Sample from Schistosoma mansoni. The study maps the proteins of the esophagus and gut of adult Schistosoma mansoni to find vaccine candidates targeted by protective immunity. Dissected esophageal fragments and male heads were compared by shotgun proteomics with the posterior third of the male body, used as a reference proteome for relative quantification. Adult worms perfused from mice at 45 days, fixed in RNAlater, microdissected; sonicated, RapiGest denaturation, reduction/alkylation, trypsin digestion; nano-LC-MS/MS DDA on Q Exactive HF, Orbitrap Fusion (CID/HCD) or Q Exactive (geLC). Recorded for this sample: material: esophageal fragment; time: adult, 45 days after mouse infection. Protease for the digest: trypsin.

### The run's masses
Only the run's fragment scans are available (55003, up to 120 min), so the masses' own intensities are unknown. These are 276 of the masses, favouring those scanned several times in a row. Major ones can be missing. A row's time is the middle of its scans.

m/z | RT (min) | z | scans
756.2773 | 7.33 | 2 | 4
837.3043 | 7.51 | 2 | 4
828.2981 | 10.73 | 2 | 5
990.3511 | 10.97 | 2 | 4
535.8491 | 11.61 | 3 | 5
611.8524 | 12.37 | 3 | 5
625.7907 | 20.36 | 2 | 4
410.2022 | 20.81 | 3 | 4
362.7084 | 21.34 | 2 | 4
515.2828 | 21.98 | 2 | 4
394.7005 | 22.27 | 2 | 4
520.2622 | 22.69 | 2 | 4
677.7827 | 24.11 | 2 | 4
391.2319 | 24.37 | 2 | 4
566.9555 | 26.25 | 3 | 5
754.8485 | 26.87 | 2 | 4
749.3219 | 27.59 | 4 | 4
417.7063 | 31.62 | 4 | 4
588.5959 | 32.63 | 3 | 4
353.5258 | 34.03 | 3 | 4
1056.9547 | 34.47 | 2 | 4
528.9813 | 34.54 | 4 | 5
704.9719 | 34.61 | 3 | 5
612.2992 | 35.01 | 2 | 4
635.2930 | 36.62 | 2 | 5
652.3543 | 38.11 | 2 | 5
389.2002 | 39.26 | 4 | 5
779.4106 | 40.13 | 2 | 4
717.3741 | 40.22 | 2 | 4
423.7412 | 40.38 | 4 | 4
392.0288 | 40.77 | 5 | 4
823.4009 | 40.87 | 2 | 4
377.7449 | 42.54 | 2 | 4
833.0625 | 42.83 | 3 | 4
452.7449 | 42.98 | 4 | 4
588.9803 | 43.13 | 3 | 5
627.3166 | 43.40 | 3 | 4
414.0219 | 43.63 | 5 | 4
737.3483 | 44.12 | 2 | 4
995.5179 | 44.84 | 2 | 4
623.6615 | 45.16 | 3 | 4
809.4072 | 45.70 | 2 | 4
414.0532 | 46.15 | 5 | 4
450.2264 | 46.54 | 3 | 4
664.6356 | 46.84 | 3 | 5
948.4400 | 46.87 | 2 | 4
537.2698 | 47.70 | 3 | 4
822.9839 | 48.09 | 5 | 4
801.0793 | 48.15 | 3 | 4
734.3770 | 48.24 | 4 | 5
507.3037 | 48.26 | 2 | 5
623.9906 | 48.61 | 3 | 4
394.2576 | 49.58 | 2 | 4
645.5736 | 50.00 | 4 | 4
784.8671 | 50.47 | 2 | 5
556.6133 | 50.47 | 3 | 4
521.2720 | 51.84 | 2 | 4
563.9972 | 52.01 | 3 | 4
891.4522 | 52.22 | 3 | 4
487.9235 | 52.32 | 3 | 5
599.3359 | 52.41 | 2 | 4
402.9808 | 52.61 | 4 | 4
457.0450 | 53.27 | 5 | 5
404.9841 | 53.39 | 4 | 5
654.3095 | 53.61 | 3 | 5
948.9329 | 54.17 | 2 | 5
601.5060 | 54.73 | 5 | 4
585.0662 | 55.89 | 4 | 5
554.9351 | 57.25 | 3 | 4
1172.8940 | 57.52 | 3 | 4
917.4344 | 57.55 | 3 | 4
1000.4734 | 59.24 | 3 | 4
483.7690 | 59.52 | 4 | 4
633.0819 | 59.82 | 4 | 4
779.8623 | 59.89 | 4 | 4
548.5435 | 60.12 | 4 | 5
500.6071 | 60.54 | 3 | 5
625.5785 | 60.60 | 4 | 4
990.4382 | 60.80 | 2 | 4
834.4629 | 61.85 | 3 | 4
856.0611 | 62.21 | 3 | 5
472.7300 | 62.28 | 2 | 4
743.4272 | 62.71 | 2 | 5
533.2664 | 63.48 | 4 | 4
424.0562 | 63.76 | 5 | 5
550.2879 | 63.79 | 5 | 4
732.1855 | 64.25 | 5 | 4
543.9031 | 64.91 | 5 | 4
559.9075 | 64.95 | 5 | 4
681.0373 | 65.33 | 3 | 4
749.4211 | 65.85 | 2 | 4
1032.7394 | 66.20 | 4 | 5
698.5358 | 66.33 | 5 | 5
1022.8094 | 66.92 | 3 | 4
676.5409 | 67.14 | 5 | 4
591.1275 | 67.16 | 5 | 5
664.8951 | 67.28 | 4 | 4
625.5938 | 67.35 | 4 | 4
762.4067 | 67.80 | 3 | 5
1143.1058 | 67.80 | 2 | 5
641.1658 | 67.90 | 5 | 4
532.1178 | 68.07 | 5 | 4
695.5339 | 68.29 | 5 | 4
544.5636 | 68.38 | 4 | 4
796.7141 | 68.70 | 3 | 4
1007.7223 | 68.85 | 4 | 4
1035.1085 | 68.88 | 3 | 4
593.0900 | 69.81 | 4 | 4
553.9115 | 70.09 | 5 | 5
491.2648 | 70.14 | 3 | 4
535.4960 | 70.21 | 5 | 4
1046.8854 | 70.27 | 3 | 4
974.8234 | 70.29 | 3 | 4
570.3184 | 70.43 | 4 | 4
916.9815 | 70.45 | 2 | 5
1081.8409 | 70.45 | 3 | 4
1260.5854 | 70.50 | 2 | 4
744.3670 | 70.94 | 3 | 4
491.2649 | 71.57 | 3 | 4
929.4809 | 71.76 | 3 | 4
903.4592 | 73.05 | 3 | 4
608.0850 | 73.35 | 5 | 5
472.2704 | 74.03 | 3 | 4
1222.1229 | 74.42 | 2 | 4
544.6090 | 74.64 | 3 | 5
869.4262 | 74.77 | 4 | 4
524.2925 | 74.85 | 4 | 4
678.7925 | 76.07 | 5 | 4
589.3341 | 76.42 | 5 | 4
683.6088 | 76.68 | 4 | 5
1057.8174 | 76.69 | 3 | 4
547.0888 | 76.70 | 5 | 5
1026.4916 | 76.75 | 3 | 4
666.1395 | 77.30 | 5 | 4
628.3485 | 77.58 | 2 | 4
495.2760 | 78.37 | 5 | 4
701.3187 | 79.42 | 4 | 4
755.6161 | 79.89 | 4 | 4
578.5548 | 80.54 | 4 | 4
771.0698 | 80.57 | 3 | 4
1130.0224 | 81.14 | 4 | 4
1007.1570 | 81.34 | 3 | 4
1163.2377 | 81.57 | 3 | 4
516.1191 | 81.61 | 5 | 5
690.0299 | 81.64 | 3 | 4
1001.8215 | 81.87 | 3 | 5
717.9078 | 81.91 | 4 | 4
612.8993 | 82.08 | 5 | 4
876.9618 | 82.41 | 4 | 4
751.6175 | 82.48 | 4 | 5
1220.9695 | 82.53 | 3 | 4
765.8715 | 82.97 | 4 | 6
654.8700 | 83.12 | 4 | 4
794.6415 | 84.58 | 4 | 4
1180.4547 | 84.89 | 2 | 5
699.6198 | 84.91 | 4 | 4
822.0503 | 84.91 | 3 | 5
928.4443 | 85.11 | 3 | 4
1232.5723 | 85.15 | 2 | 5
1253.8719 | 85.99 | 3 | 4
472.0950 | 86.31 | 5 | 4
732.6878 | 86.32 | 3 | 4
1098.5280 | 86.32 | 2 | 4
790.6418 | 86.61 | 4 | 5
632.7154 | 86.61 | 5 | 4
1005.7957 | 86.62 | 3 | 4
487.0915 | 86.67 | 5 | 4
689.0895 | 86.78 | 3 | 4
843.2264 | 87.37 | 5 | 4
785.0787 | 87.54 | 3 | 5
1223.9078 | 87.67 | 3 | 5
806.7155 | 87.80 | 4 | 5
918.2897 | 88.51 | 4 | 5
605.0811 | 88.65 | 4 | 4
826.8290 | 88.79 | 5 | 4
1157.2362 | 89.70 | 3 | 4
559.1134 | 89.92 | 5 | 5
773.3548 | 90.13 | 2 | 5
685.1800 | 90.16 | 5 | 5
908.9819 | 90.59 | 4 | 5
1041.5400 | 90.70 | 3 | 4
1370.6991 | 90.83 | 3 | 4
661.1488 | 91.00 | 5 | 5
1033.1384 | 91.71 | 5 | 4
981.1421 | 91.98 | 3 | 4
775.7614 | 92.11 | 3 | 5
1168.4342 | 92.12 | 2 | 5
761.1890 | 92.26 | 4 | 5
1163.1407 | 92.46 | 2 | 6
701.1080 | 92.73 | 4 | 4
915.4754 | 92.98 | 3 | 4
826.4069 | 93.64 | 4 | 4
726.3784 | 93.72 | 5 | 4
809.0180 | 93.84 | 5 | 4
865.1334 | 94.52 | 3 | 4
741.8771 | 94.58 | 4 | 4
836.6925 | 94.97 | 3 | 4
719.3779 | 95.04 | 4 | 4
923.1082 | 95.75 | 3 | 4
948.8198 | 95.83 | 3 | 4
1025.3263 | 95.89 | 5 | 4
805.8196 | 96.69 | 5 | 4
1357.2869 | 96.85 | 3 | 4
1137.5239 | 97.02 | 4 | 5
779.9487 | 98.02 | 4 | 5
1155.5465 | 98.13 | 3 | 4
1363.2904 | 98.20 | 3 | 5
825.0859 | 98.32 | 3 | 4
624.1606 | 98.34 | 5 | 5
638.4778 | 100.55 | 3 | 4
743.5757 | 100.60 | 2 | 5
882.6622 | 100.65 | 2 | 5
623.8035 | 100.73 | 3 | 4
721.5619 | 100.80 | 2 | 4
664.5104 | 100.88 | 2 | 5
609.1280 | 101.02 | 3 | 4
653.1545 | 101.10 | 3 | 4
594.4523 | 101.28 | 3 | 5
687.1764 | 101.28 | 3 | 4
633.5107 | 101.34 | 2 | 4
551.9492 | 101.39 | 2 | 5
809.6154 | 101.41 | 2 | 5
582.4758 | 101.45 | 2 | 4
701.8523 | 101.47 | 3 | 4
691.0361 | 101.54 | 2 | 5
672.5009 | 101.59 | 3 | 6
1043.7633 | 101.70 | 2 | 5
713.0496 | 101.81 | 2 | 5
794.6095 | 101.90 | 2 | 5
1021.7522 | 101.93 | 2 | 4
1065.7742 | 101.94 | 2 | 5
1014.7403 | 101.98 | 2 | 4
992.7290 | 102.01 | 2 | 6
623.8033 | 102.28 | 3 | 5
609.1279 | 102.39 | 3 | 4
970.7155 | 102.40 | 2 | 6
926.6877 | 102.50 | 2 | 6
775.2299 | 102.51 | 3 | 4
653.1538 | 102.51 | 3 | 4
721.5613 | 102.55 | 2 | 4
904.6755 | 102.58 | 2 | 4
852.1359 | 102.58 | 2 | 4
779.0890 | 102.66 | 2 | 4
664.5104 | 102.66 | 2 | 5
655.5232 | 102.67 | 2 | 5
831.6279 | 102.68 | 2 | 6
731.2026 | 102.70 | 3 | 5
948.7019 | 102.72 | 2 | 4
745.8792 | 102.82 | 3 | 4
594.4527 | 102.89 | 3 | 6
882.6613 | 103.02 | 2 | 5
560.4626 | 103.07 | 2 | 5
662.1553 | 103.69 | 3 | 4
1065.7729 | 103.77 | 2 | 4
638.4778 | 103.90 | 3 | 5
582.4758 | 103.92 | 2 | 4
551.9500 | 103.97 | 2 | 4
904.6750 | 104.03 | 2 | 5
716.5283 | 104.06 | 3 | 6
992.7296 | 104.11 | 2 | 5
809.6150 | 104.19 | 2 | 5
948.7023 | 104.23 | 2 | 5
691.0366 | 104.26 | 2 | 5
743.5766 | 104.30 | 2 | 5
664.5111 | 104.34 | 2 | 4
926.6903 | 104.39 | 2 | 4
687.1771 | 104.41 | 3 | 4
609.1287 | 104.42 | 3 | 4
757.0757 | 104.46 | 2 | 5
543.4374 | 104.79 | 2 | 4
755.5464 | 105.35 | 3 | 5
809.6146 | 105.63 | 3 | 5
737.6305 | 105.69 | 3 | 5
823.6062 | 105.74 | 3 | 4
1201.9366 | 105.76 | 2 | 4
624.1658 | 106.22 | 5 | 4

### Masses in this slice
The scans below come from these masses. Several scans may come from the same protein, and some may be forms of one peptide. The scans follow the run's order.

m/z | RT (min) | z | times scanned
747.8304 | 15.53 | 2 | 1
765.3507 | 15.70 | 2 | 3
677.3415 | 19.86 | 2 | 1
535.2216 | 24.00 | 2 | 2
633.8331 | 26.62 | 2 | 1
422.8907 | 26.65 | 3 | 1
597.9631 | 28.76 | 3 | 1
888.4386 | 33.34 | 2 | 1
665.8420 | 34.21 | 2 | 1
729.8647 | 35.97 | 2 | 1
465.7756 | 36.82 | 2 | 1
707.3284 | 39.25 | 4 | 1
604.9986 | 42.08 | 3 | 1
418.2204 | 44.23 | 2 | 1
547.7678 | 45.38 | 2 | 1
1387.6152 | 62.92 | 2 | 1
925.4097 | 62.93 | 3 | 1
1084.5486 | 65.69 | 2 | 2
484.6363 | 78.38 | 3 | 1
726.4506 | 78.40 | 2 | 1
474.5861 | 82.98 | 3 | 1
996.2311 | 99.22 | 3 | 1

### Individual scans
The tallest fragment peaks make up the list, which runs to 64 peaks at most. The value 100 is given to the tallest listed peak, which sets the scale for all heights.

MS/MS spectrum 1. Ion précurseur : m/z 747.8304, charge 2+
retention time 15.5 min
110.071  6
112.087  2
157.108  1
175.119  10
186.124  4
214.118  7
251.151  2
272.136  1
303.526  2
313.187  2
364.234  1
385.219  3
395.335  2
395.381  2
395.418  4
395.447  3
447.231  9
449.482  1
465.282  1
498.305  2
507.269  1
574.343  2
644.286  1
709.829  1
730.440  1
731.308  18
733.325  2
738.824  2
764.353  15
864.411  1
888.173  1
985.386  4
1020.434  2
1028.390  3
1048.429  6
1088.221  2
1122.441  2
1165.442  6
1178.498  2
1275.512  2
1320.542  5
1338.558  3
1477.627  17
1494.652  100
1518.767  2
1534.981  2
Rank 1: NVVHGSDSTESANR with a sodium ion in place of a proton (+21.982 Da); the site is not settled (confidence 40%)
From: Nucleoside diphosphate kinase (Smp_092750, A0A3Q0KJ78), if the peptide is right
Peaks accounted for: y1 (175.119); y4 (447.231); y7 (764.353); b2 (214.118); b3 (313.187); b5 (507.269); b7 (731.308); b10 (1048.429); b13 (1320.542); y1-H2O (157.108); y2-NH3 (272.136); y10-NH3 (1028.390); y11-NH3 (1165.442); a2 (186.124); a10 (1020.434); p-H2O²⁺ (738.824); p (1494.652); immonium H (110.071); immonium R-NH3 (112.087)

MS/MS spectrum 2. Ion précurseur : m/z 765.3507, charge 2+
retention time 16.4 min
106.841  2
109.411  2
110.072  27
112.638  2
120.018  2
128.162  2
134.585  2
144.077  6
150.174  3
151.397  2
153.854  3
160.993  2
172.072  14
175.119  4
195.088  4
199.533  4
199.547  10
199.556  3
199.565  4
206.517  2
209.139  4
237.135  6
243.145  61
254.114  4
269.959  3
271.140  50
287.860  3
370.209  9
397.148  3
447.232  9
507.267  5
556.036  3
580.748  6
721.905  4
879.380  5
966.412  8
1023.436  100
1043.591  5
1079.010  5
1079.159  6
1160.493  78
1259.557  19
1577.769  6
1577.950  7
Rank 1: [Carbamidomethyl]-NVVHGSDSTESANR (confidence 85%)
From: Nucleoside diphosphate kinase (Smp_092750, A0A3Q0KJ78)
Peaks accounted for: y1 (175.119); y4 (447.232); y8 (879.380); y9 (966.412); y10 (1023.436); y11 (1160.493); y11²⁺ (580.748); y12 (1259.557); b1 (172.072); b2 (271.140); b3 (370.209); b4 (507.267); b2-NH3 (254.114); a1 (144.077); a2 (243.145); int. HG (195.088); int. VH-CO (209.139); int. VH (237.135); int. HGSD (397.148); immonium H (110.072)

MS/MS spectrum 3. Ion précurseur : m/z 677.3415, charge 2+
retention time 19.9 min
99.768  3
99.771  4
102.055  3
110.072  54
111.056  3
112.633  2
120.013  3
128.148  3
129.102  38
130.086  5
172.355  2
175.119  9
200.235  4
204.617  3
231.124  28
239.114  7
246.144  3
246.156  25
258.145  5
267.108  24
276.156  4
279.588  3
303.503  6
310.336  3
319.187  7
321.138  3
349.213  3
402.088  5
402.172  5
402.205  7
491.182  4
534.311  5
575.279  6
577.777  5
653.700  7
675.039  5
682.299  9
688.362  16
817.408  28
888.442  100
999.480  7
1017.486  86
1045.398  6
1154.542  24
Rank 1: AKHEAELEAEAR (confidence 99%)
From: Eukaryotic translation initiation factor 3 subunit A (G4V5Q4)
Peaks accounted for: y1 (175.119); y2 (246.156); y5 (575.279); y6 (688.362); y7 (817.408); y8 (888.442); y9 (1017.486); y10 (1154.542); y10²⁺ (577.777); y9-H2O (999.480); b3-H2O (319.187); int. HE-CO (239.114); int. HE (267.108); immonium E (102.055); immonium H (110.072)

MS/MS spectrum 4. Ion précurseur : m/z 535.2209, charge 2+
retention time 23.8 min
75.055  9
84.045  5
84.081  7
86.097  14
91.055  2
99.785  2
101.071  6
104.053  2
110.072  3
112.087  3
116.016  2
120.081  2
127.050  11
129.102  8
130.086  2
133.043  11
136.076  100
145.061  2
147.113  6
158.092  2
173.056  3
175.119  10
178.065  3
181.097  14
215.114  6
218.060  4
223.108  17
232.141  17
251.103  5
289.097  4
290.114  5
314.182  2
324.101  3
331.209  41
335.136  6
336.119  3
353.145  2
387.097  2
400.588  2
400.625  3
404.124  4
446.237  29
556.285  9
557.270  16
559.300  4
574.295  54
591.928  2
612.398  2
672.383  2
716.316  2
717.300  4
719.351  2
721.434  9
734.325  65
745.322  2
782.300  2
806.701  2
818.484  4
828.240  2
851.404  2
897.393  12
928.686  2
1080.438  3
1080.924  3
Rank 1: GDYC[Carbamidomethyl]QDVGR (confidence 99%)
From: Nucleoside diphosphate kinase (Smp_092750, A0A3Q0KJ78)
Peaks accounted for: y1 (175.119); y2 (232.141); y3 (331.209); y4 (446.237); y5 (574.295); y6 (734.325); y7 (897.393); b2 (173.056); b3 (336.119); y1-NH3 (158.092); y2-NH3 (215.114); y3-NH3 (314.182); y5-H2O (556.285); y5-NH3 (557.270); y6-H2O (716.316); y6-NH3 (717.300); a2 (145.061); int. C[Carbamidomethyl]Q (289.097); int. YC[Carbamidomethyl] (324.101); int. C[Carbamidomethyl]QD (404.124); immonium Q-NH3 (84.045); immonium Q (101.071); immonium R-NH3 (112.087); immonium C(cam) (133.043); immonium Y (136.076)

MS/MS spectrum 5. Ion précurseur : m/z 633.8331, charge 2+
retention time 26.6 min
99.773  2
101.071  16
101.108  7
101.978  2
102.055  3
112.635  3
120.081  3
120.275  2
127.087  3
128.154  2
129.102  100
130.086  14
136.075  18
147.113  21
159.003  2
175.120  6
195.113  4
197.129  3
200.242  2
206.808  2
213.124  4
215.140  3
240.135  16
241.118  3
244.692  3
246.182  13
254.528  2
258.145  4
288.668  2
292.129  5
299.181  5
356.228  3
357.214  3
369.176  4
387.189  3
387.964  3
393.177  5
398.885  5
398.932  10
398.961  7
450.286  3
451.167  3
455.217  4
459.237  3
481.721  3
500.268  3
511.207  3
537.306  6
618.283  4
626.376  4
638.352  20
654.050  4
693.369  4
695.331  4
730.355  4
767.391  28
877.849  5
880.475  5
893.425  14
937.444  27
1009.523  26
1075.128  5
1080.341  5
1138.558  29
Rank 1: KEEIETYQVK (confidence 99%)
From: Eukaryotic translation initiation factor 3 subunit A (G4V5Q4)
Peaks accounted for: y1 (147.113); y2 (246.182); y4 (537.306); y5 (638.352); y6 (767.391); y7 (880.475); y8 (1009.523); y9 (1138.558); b2 (258.145); b3 (387.189); b4 (500.268); b6 (730.355); b7 (893.425); y1-H2O (129.102); y1-NH3 (130.086); y3-H2O (356.228); y3-NH3 (357.214); b2-H2O (240.135); b2-NH3 (241.118); b3-H2O (369.176); a1 (101.108); int. YQ (292.129); int. TYQ (393.177); immonium Q (101.071); immonium E (102.055); immonium Y (136.075)

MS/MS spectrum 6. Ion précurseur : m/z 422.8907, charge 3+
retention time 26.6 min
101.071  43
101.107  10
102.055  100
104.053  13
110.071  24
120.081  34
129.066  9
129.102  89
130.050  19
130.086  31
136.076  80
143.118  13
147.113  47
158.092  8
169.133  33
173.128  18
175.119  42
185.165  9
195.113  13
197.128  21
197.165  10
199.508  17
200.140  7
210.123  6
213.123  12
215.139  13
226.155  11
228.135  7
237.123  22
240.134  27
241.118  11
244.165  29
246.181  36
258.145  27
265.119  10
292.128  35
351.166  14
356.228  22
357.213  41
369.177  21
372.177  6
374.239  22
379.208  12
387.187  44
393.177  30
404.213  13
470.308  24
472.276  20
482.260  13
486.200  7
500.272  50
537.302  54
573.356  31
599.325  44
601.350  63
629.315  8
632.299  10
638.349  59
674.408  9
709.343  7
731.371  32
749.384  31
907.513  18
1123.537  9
Same neutral mass as scan 5, at another charge and at about the same time. The peaks in common include scan 5's b2, b3, b4, y1, y2, y4 and y5.
Rank 1: KEEIETYQVK (confidence 99%)
From: Eukaryotic translation initiation factor 3 subunit A (G4V5Q4)
Peaks accounted for: y1 (147.113); y2 (246.181); y3 (374.239); y4 (537.302); y5 (638.349); b2 (258.145); b3 (387.187); b4 (500.272); b5 (629.315); y1-H2O (129.102); y1-NH3 (130.086); y3-H2O (356.228); y3-NH3 (357.213); y6-H2O (749.384); b2-H2O (240.134); b2-NH3 (241.118); b3-H2O (369.177); b4-H2O (482.260); a1 (101.107); a4 (472.276); int. EEI (372.177); int. TYQ (393.177); immonium Q (101.071); immonium E (102.055); immonium Y (136.076)

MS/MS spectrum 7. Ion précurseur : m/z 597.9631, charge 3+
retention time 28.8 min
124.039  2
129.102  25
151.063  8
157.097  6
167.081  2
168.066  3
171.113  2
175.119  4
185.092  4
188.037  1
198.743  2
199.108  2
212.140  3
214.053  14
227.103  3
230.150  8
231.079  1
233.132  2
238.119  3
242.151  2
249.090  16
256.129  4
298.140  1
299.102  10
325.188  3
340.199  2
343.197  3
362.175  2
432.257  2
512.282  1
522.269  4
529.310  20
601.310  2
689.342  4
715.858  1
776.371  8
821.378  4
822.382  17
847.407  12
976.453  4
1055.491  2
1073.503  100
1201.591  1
Rank 1: TM[Oxidation]LGATKPEASC[Carbamidomethyl]PGSIR (confidence 99%)
From: Nucleoside diphosphate kinase (Smp_092750, A0A3Q0KJ78)
Peaks accounted for: y1 (175.119); y4 (432.257); y5 (529.310); y6 (689.342); y7 (776.371); y8 (847.407); y9 (976.453); y10 (1073.503); y11 (1201.591); y11²⁺ (601.310); y14²⁺ (715.858); b2 (249.090); b3 (362.175); y5-NH3 (512.282); y10-H2O (1055.491); b2-CH4SO (185.092); b2-H2O (231.079); int. LG (171.113); int. PE-CO (199.108); int. TK-H2O (212.140); int. PE (227.103); int. TK (230.150); int. LGA (242.151); int. PEA (298.140); int. LGAT (343.197)

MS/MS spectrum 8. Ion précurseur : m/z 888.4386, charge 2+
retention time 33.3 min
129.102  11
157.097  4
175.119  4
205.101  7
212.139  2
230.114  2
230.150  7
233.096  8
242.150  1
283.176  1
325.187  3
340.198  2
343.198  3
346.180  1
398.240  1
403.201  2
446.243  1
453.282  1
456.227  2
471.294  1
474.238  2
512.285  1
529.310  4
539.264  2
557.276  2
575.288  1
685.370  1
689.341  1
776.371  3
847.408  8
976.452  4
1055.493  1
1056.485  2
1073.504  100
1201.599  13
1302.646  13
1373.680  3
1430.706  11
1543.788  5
Against scan 7, the neutral mass is about 16.00 Da lighter. The peaks in common include that scan's y1, y5, y6, y7, y8, y9, y10 and y11. Moved by the same mass: that scan's b3 to 346.180.
Rank 1: TMLGATKPEASC[Carbamidomethyl]PGSIR (confidence 90%)
From: Nucleoside diphosphate kinase (Smp_092750, A0A3Q0KJ78)
Peaks accounted for: y1 (175.119); y5 (529.310); y6 (689.341); y7 (776.371); y8 (847.408); y9 (976.452); y10 (1073.504); y11 (1201.599); y12 (1302.646); y13 (1373.680); y14 (1430.706); y15 (1543.788); b2 (233.096); b3 (346.180); b4 (403.201); b5 (474.238); b6 (575.288); y5-NH3 (512.285); y10-H2O (1055.493); y10-NH3 (1056.485); b5-H2O (456.227); b6-H2O (557.276); b7-H2O (685.370); a2 (205.101); a5 (446.243); int. TK-H2O (212.139); int. GAT (230.114); int. TK (230.150); int. LGA (242.150); int. LGAT (343.198); int. ATKP (398.240)

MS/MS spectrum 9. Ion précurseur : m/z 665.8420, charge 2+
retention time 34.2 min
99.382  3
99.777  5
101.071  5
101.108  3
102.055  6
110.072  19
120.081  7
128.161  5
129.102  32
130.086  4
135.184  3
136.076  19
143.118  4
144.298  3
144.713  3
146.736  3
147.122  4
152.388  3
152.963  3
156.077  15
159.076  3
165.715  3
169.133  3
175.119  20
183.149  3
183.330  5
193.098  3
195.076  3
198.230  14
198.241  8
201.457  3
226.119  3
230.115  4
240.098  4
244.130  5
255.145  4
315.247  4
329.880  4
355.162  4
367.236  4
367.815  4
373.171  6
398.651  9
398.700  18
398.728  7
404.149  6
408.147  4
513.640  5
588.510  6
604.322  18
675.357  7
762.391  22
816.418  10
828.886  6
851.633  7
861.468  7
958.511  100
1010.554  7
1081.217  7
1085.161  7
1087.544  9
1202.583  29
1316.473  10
Rank 1: KDEPVSANPFAR (confidence 99%)
From: Eukaryotic translation initiation factor 3 subunit A (G4V5Q4)
Peaks accounted for: y1 (175.119); y5 (604.322); y6 (675.357); y7 (762.391); y8 (861.468); y9 (958.511); y10 (1087.544); y11 (1202.583); b2 (244.130); b3 (373.171); b2-H2O (226.119); b3-H2O (355.162); a1 (101.108); int. SA (159.076); immonium E (102.055); immonium F (120.081)

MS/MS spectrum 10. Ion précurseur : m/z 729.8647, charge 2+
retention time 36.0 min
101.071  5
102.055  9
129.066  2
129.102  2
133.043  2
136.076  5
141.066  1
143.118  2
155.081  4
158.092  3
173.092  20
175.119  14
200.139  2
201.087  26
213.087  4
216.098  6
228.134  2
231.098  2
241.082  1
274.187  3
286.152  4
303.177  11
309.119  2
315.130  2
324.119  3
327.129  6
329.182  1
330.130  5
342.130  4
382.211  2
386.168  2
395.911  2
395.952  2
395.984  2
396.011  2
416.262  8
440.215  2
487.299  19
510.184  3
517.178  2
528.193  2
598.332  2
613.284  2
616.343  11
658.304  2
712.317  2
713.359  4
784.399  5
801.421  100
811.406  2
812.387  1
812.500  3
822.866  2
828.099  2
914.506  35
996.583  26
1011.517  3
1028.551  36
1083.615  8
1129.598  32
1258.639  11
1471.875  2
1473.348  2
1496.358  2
Rank 1: AEETNLANEAIQR (confidence 99%)
From: Eukaryotic translation initiation factor 3 subunit A (G4V5Q4)
Peaks accounted for: y1 (175.119); y2 (303.177); y3 (416.262); y4 (487.299); y5 (616.343); y7 (801.421); y8 (914.506); y9 (1028.551); y10 (1129.598); y11 (1258.639); b2 (201.087); b3 (330.130); b6 (658.304); y1-NH3 (158.092); y2-NH3 (286.152); y5-H2O (598.332); y6-NH3 (713.359); y7-NH3 (784.399); y9-NH3 (1011.517); b5-NH3 (528.193); b7-NH3 (712.317); a2 (173.092); int. NL-CO (200.139); int. ET-H2O (213.087); int. TN (216.098); int. NL (228.134); int. ET (231.098); int. ANE (315.130); int. TNL (329.182); int. ANEA (386.168); immonium Q (101.071); immonium E (102.055)

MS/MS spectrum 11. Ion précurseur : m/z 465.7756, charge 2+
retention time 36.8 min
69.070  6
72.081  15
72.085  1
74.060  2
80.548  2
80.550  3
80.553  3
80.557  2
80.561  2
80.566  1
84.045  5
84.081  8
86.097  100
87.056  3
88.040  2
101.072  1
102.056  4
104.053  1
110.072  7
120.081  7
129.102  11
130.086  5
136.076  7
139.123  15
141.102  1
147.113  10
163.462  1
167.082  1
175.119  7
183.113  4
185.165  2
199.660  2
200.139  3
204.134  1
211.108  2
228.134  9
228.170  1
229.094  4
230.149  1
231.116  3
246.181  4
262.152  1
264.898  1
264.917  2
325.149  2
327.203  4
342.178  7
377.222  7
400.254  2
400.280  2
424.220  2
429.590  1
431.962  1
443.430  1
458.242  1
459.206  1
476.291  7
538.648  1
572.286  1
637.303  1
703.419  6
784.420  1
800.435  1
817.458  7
Rank 1: INNIVMVK (confidence 99%)
From: U1 small nuclear ribonucleoprotein 70 kDa (G4VEH2)
Peaks accounted for: y1 (147.113); y2 (246.181); y3 (377.222); y4 (476.291); y6 (703.419); y7 (817.458); b2 (228.134); b3 (342.178); y1-H2O (129.102); y1-NH3 (130.086); y2-H2O (228.170); y7-NH3 (800.435); b2-NH3 (211.108); b3-NH3 (325.149); a2 (200.139); int. NN (229.094); int. VM (231.116); int. NIV (327.203); int. NIVM (458.242); immonium V (72.081); immonium K-NH3 (84.081); immonium L/I (86.097); immonium N (87.056); immonium M (104.053)

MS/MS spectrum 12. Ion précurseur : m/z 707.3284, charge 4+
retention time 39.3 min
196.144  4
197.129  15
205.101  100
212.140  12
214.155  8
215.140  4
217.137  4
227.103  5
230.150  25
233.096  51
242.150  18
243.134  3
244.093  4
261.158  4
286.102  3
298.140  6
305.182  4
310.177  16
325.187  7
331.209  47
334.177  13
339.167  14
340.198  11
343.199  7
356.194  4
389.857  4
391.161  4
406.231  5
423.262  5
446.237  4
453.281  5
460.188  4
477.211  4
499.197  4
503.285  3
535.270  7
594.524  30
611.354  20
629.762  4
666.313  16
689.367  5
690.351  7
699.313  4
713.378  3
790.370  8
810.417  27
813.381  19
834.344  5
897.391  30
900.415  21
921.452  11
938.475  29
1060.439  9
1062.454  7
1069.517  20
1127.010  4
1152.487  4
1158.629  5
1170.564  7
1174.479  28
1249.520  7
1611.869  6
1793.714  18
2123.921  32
Compared with scan 4, the neutral mass is about 1756.86 Da heavier. The peaks in common include that scan's y3, y4 and y7.
Rank 1: TMLGATKPEASC[Carbamidomethyl]PGSIRGDYC[Carbamidomethyl]QDVGR (confidence 90%)
From: Nucleoside diphosphate kinase (Smp_092750, A0A3Q0KJ78)
Peaks accounted for: y3 (331.209); y4 (446.237); y7 (897.391); y14²⁺ (790.370); y19 (2123.921); b2 (233.096); b21²⁺ (1127.010); b11-H2O²⁺ (535.270); a2 (205.101); int. LGA (242.150); int. PEA (298.140); int. LGAT (343.199)

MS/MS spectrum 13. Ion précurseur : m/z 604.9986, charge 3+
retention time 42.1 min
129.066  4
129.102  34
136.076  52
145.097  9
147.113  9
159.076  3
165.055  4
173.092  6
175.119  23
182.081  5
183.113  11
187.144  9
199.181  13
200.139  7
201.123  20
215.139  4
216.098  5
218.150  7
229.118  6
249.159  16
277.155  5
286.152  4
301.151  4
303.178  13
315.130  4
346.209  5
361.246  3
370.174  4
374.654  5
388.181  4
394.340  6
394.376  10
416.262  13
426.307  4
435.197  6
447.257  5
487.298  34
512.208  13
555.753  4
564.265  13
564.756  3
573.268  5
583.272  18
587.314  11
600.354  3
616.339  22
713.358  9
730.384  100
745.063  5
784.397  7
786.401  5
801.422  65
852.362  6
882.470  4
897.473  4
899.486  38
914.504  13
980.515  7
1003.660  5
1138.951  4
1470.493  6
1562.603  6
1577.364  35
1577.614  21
Compared with scan 10, this peptide measures about 354.26 Da heavier. Recurring here: that scan's y1, y2, y3, y4, y5, y7 and y8.
Rank 1: LLKAEETNLANEAIQR (confidence 99%)
From: Eukaryotic translation initiation factor 3 subunit A (G4V5Q4)
Peaks accounted for: y1 (175.119); y2 (303.178); y3 (416.262); y4 (487.298); y5 (616.339); y6 (730.384); y7 (801.422); y8 (914.504); b4 (426.307); b8 (899.486); y2-NH3 (286.152); y6-NH3 (713.358); y7-NH3 (784.397); y8-NH3 (897.473); a2 (199.181); int. KA (200.139); int. TN (216.098); int. ANE (315.130)

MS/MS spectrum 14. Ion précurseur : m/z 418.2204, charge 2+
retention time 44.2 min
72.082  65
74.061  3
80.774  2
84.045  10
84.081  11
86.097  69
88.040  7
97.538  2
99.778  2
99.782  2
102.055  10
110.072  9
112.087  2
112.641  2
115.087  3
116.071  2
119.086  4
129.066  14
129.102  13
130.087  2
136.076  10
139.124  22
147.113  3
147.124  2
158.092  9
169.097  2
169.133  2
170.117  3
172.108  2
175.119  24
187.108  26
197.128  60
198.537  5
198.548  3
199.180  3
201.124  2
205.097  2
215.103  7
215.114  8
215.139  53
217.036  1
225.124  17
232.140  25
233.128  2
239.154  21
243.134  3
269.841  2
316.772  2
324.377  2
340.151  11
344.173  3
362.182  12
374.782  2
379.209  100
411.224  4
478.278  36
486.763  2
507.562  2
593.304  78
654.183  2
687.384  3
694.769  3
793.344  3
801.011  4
Rank 1: EIDVFGR (confidence 99%)
From: U1 small nuclear ribonucleoprotein 70 kDa (G4VEH2)
Peaks accounted for: y1 (175.119); y2 (232.140); y3 (379.209); y4 (478.278); y5 (593.304); b2 (243.134); y1-NH3 (158.092); y2-NH3 (215.114); y3-NH3 (362.182); b2-H2O (225.124); b3-H2O (340.151); a1 (102.055); a2 (215.139); int. DV-CO (187.108); int. FG (205.097); int. DV (215.103); immonium V (72.082); immonium E-H2O (84.045); immonium L/I (86.097); immonium D (88.040); immonium R-NH3 (112.087)

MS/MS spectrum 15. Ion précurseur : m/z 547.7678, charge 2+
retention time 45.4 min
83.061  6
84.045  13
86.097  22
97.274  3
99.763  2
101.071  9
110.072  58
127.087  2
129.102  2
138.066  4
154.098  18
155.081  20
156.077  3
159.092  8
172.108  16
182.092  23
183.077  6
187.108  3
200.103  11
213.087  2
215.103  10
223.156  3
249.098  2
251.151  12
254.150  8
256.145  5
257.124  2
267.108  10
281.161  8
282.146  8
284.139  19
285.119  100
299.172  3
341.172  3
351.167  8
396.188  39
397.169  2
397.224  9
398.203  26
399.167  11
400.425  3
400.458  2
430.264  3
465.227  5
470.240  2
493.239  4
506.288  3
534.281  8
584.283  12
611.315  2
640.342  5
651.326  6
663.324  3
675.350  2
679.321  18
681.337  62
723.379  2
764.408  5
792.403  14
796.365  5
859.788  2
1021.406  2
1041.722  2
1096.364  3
Rank 1: QAVDPWIHE (confidence 99%)
From: Nucleoside diphosphate kinase (Smp_092750, A0A3Q0KJ78)
Peaks accounted for: y2 (285.119); y3 (398.203); y4 (584.283); y5 (681.337); y5²⁺ (341.172); y6 (796.365); b2 (200.103); b3 (299.172); y2-H2O (267.108); y5-H2O (663.324); b2-H2O (182.092); b2-NH3 (183.077); b3-H2O (281.161); b3-NH3 (282.146); b4-H2O (396.188); b4-NH3 (397.169); b5-H2O (493.239); b6-H2O (679.321); b7-H2O (792.403); a1 (101.071); a2 (172.108); int. VD-CO (187.108); int. DP (213.087); int. VD (215.103); int. IH-CO (223.156); int. IH (251.151); int. PW-CO (256.145); int. PW (284.139); int. PWI (397.224); int. DPW (399.167); int. PWIH (534.281); immonium E-H2O (84.045); immonium L/I (86.097); immonium H (110.072); immonium W (159.092)

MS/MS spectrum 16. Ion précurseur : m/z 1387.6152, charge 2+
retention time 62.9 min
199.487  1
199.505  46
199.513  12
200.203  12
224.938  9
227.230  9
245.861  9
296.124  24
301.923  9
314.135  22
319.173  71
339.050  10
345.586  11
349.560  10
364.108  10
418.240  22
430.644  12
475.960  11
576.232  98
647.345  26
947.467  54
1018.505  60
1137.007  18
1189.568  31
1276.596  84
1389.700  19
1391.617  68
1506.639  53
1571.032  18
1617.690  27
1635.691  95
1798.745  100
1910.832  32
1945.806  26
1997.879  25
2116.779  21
Rank 1: TVPSEFDSLYEDDSGNAGGWTQVGSR (confidence 90%)
From: Eukaryotic translation initiation factor 3 subunit A (G4V5Q4)
Peaks accounted for: y3 (319.173); y4 (418.240); y6 (647.345); y9 (947.467); y10 (1018.505); y12 (1189.568); y13 (1276.596); y14 (1391.617); y15 (1506.639); y16 (1635.691); y17 (1798.745); y16-H2O (1617.690); int. PSE-H2O (296.124); int. PSE (314.135); int. PSEFD (576.232)

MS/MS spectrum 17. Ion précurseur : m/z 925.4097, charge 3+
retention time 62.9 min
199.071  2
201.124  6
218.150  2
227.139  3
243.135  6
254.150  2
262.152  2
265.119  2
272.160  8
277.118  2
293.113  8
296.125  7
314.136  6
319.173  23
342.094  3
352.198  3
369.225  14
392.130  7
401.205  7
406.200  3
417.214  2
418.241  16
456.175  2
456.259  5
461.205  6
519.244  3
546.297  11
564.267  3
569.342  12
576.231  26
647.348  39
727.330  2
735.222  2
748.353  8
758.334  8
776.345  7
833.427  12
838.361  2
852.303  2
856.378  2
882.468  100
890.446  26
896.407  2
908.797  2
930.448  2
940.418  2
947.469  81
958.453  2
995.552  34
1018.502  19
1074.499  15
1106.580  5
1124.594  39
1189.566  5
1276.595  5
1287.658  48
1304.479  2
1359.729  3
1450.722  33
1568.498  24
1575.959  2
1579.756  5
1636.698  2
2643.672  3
The same neutral mass as scan 16, at another charge and at about the same time. The peaks in common include that scan's y3, y4, y6, y9, y10, y12 and y13.
Rank 1: TVPSEFDSLYEDDSGNAGGWTQVGSR (confidence 99%)
From: Eukaryotic translation initiation factor 3 subunit A (G4V5Q4)
Peaks accounted for: y2 (262.152); y3 (319.173); y4 (418.241); y5 (546.297); y6 (647.348); y7 (833.427); y7²⁺ (417.214); y8 (890.446); y9 (947.469); y10 (1018.502); y12 (1189.566); y13 (1276.595); b2 (201.124); b7 (776.345); y9-NH3 (930.448); b7-H2O (758.334); b9-H2O (958.453); a7 (748.353); int. PSE-H2O (296.125); int. PSE (314.136); int. LYE (406.200); int. PSEF (461.205); int. PSEFD (576.231)

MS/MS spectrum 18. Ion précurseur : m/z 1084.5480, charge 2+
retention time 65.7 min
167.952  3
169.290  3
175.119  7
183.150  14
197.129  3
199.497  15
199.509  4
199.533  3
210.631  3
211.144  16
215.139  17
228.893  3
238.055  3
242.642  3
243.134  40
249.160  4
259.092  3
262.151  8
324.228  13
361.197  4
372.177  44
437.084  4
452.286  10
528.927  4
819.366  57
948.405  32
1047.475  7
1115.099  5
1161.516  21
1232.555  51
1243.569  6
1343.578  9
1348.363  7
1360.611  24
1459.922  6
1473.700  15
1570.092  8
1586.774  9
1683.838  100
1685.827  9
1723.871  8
Rank 1: IEEIPLLQANVEPEAMESR (confidence 99%)
From: Eukaryotic translation initiation factor 3 subunit A (G4V5Q4)
Peaks accounted for: y1 (175.119); y2 (262.151); y7 (819.366); y8 (948.405); y9 (1047.475); y10 (1161.516); y11 (1232.555); y12 (1360.611); y13 (1473.700); y14 (1586.774); y15 (1683.838); b2 (243.134); b3 (372.177); y12-NH3 (1343.578); a2 (215.139); int. IP-CO (183.150); int. IP (211.144); int. EE (259.092); int. IPL (324.228); int. PLLQ (452.286)

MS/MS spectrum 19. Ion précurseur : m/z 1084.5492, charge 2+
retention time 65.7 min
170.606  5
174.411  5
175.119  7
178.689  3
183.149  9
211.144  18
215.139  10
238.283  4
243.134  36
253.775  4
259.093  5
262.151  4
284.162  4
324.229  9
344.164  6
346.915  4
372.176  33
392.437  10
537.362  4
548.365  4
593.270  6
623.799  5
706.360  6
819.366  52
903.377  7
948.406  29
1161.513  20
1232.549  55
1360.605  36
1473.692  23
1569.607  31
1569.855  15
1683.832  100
The same precursor as scan 18 and at about the same time. Recurring here: that scan's y2, y7, y8, y10, y11, y12, y13 and y15.
Rank 1: IEEIPLLQANVEPEAMESR (confidence 99%)
From: Eukaryotic translation initiation factor 3 subunit A (G4V5Q4)
Peaks accounted for: y1 (175.119); y2 (262.151); y5 (593.270); y7 (819.366); y8 (948.406); y10 (1161.513); y11 (1232.549); y12 (1360.605); y13 (1473.692); y15 (1683.832); b2 (243.134); b3 (372.176); a2 (215.139); int. IP-CO (183.149); int. IP (211.144); int. EE (259.093); int. IPL (324.229)

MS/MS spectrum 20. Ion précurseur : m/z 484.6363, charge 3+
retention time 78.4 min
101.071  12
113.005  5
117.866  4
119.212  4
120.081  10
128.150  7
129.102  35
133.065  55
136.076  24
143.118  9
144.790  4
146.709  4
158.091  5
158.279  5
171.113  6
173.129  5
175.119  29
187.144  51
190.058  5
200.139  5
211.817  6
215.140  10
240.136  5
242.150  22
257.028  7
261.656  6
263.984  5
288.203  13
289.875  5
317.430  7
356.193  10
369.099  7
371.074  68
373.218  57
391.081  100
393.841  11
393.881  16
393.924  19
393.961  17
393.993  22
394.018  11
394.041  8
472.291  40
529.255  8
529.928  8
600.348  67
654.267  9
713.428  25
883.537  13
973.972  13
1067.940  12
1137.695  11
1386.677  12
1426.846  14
Rank 1: TLAGLLGLIQVPTR (confidence 99%)
From: Eukaryotic translation initiation factor 3 subunit A (G4V5Q4)
Peaks accounted for: y1 (175.119); y3 (373.218); y4 (472.291); y5 (600.348); y6 (713.428); y8 (883.537); b2 (215.140); y1-NH3 (158.091); y3-NH3 (356.193); a2 (187.144); int. LAG (242.150); immonium Q (101.071)

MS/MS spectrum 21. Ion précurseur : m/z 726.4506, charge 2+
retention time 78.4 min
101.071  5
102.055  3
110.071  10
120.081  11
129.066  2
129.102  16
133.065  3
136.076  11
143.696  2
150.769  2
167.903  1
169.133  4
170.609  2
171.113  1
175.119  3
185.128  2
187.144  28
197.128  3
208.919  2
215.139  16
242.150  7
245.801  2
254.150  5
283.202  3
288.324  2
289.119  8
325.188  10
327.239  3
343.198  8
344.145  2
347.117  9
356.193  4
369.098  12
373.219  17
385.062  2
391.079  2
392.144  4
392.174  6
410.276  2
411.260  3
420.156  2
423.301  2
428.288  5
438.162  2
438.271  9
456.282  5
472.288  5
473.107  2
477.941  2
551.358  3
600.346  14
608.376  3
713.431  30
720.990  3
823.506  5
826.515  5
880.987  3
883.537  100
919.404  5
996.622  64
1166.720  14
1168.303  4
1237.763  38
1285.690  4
The same neutral mass as scan 20, in a different charge state and at about the same time. The peaks in common include scan 20's b2, y1, y3, y4, y5, y6 and y8.
Rank 1: TLAGLLGLIQVPTR (confidence 99%)
From: Eukaryotic translation initiation factor 3 subunit A (G4V5Q4)
Peaks accounted for: y1 (175.119); y3 (373.219); y4 (472.288); y5 (600.346); y6 (713.431); y7 (826.515); y8 (883.537); y9 (996.622); y11 (1166.720); y12 (1237.763); b2 (215.139); b4 (343.198); b5 (456.282); y3-NH3 (356.193); b2-H2O (197.128); b4-H2O (325.188); b5-H2O (438.271); b6-H2O (551.358); b7-H2O (608.376); a2 (187.144); a5 (428.288); int. AG (129.066); int. GL (171.113); int. LA (185.128); int. IQ (242.150); immonium Q (101.071)

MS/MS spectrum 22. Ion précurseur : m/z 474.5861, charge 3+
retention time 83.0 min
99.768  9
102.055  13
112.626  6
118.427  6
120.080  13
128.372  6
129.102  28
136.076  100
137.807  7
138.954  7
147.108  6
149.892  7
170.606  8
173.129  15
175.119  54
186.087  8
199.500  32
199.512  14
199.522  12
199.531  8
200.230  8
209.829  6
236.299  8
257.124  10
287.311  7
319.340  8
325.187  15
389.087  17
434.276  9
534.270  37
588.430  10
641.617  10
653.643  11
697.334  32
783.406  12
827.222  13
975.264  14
Rank 1: ANALEILYEVMR (confidence 90%)
From: Eukaryotic translation initiation factor 3 subunit A (G4V5Q4)
Peaks accounted for: y1 (175.119); y4 (534.270); y5 (697.334); b2 (186.087); b3 (257.124); immonium E (102.055); immonium Y (136.076)

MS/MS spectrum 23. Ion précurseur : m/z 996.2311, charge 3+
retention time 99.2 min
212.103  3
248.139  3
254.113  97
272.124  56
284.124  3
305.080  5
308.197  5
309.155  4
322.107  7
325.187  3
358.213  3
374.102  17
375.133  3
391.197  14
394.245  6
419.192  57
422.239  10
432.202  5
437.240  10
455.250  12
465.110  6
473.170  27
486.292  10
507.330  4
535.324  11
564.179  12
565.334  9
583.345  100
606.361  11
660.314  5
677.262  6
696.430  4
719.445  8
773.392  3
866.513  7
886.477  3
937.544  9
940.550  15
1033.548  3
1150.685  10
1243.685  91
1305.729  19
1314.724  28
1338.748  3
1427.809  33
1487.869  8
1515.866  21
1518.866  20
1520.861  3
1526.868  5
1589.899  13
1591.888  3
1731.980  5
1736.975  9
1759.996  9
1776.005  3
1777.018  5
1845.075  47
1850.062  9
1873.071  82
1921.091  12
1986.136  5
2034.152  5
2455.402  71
Rank 1: [Acetyl]-TQFLPPNLLALFAPRDPIPFLPPIEK (confidence 99%)
From: U1 small nuclear ribonucleoprotein 70 kDa (G4VEH2)
Peaks accounted for: y4 (486.292); y5 (583.345); y6 (696.430); y8 (940.550); y10 (1150.685); y13 (1518.866); y14 (1589.899); y15 (1736.975); y16 (1850.062); y17 (1921.091); y22 (2455.402); b2 (272.124); b3 (419.192); y5-H2O (565.334); b2-H2O (254.113); a3 (391.197); int. PN (212.103); int. LPP (308.197); int. PPN (309.155); int. PNL (325.187); int. FLP (358.213); int. LPPN (422.239); int. PPIE (437.240); int. PPNLL (535.324); int. PPNLLA (606.361)

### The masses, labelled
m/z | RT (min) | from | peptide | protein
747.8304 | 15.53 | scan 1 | NVVHGSDSTESANR plus a sodium ion in place of a proton (+21.982 Da), site not determined (only a guess) | Smp_092750, if the peptide is right
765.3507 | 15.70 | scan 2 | [Carbamidomethyl]-NVVHGSDSTESANR | Smp_092750
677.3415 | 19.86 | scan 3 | AKHEAELEAEAR | Eukaryotic translation initiation factor 3 subunit A (G4V5Q4)
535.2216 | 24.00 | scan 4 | GDYC[Carbamidomethyl]QDVGR | Smp_092750
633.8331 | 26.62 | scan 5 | KEEIETYQVK | Eukaryotic translation initiation factor 3 subunit A (G4V5Q4)
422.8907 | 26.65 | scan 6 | KEEIETYQVK | Eukaryotic translation initiation factor 3 subunit A (G4V5Q4)
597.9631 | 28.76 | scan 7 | TM[Oxidation]LGATKPEASC[Carbamidomethyl]PGSIR | Smp_092750
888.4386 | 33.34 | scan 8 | TMLGATKPEASC[Carbamidomethyl]PGSIR | Smp_092750
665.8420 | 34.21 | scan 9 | KDEPVSANPFAR | Eukaryotic translation initiation factor 3 subunit A (G4V5Q4)
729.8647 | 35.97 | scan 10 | AEETNLANEAIQR | Eukaryotic translation initiation factor 3 subunit A (G4V5Q4)
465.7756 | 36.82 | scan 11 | INNIVMVK | U1 small nuclear ribonucleoprotein 70 kDa (G4VEH2)
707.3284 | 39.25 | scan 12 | TMLGATKPEASC[Carbamidomethyl]PGSIRGDYC[Carbamidomethyl]QDVGR | Smp_092750
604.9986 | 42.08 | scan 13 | LLKAEETNLANEAIQR | Eukaryotic translation initiation factor 3 subunit A (G4V5Q4)
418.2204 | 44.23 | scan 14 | EIDVFGR | U1 small nuclear ribonucleoprotein 70 kDa (G4VEH2)
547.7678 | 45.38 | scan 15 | QAVDPWIHE | Smp_092750
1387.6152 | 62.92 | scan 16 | TVPSEFDSLYEDDSGNAGGWTQVGSR | Eukaryotic translation initiation factor 3 subunit A (G4V5Q4)
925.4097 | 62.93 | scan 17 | TVPSEFDSLYEDDSGNAGGWTQVGSR | Eukaryotic translation initiation factor 3 subunit A (G4V5Q4)
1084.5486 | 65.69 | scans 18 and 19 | IEEIPLLQANVEPEAMESR | Eukaryotic translation initiation factor 3 subunit A (G4V5Q4)
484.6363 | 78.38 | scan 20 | TLAGLLGLIQVPTR | Eukaryotic translation initiation factor 3 subunit A (G4V5Q4)
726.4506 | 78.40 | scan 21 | TLAGLLGLIQVPTR | Eukaryotic translation initiation factor 3 subunit A (G4V5Q4)
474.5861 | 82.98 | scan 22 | ANALEILYEVMR | Eukaryotic translation initiation factor 3 subunit A (G4V5Q4)
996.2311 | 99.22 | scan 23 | [Acetyl]-TQFLPPNLLALFAPRDPIPFLPPIEK | U1 small nuclear ribonucleoprotein 70 kDa (G4VEH2)

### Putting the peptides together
- Scans 2, 4, 7, 8, 12 and 15: 5 peptides of Nucleoside diphosphate kinase (Smp_092750, A0A3Q0KJ78). These scans cover residues 80-119 and 135-143 of its 143 residues. Scan 1 may belong here too.
- Scans 3, 5, 6, 9, 10, 13, 16, 17, 18, 19, 20, 21 and 22: 9 peptides of Eukaryotic translation initiation factor 3 subunit A (G4V5Q4). These scans cover residues 26-37, 356-369, 578-587, 606-621, 707-725, 799-810, 866-877 and 939-964 of its 1047 residues.
- Scans 11, 14 and 23: 3 peptides of U1 small nuclear ribonucleoprotein 70 kDa (G4VEH2). These scans cover residues 2-27 and 120-134 of its 307 residues.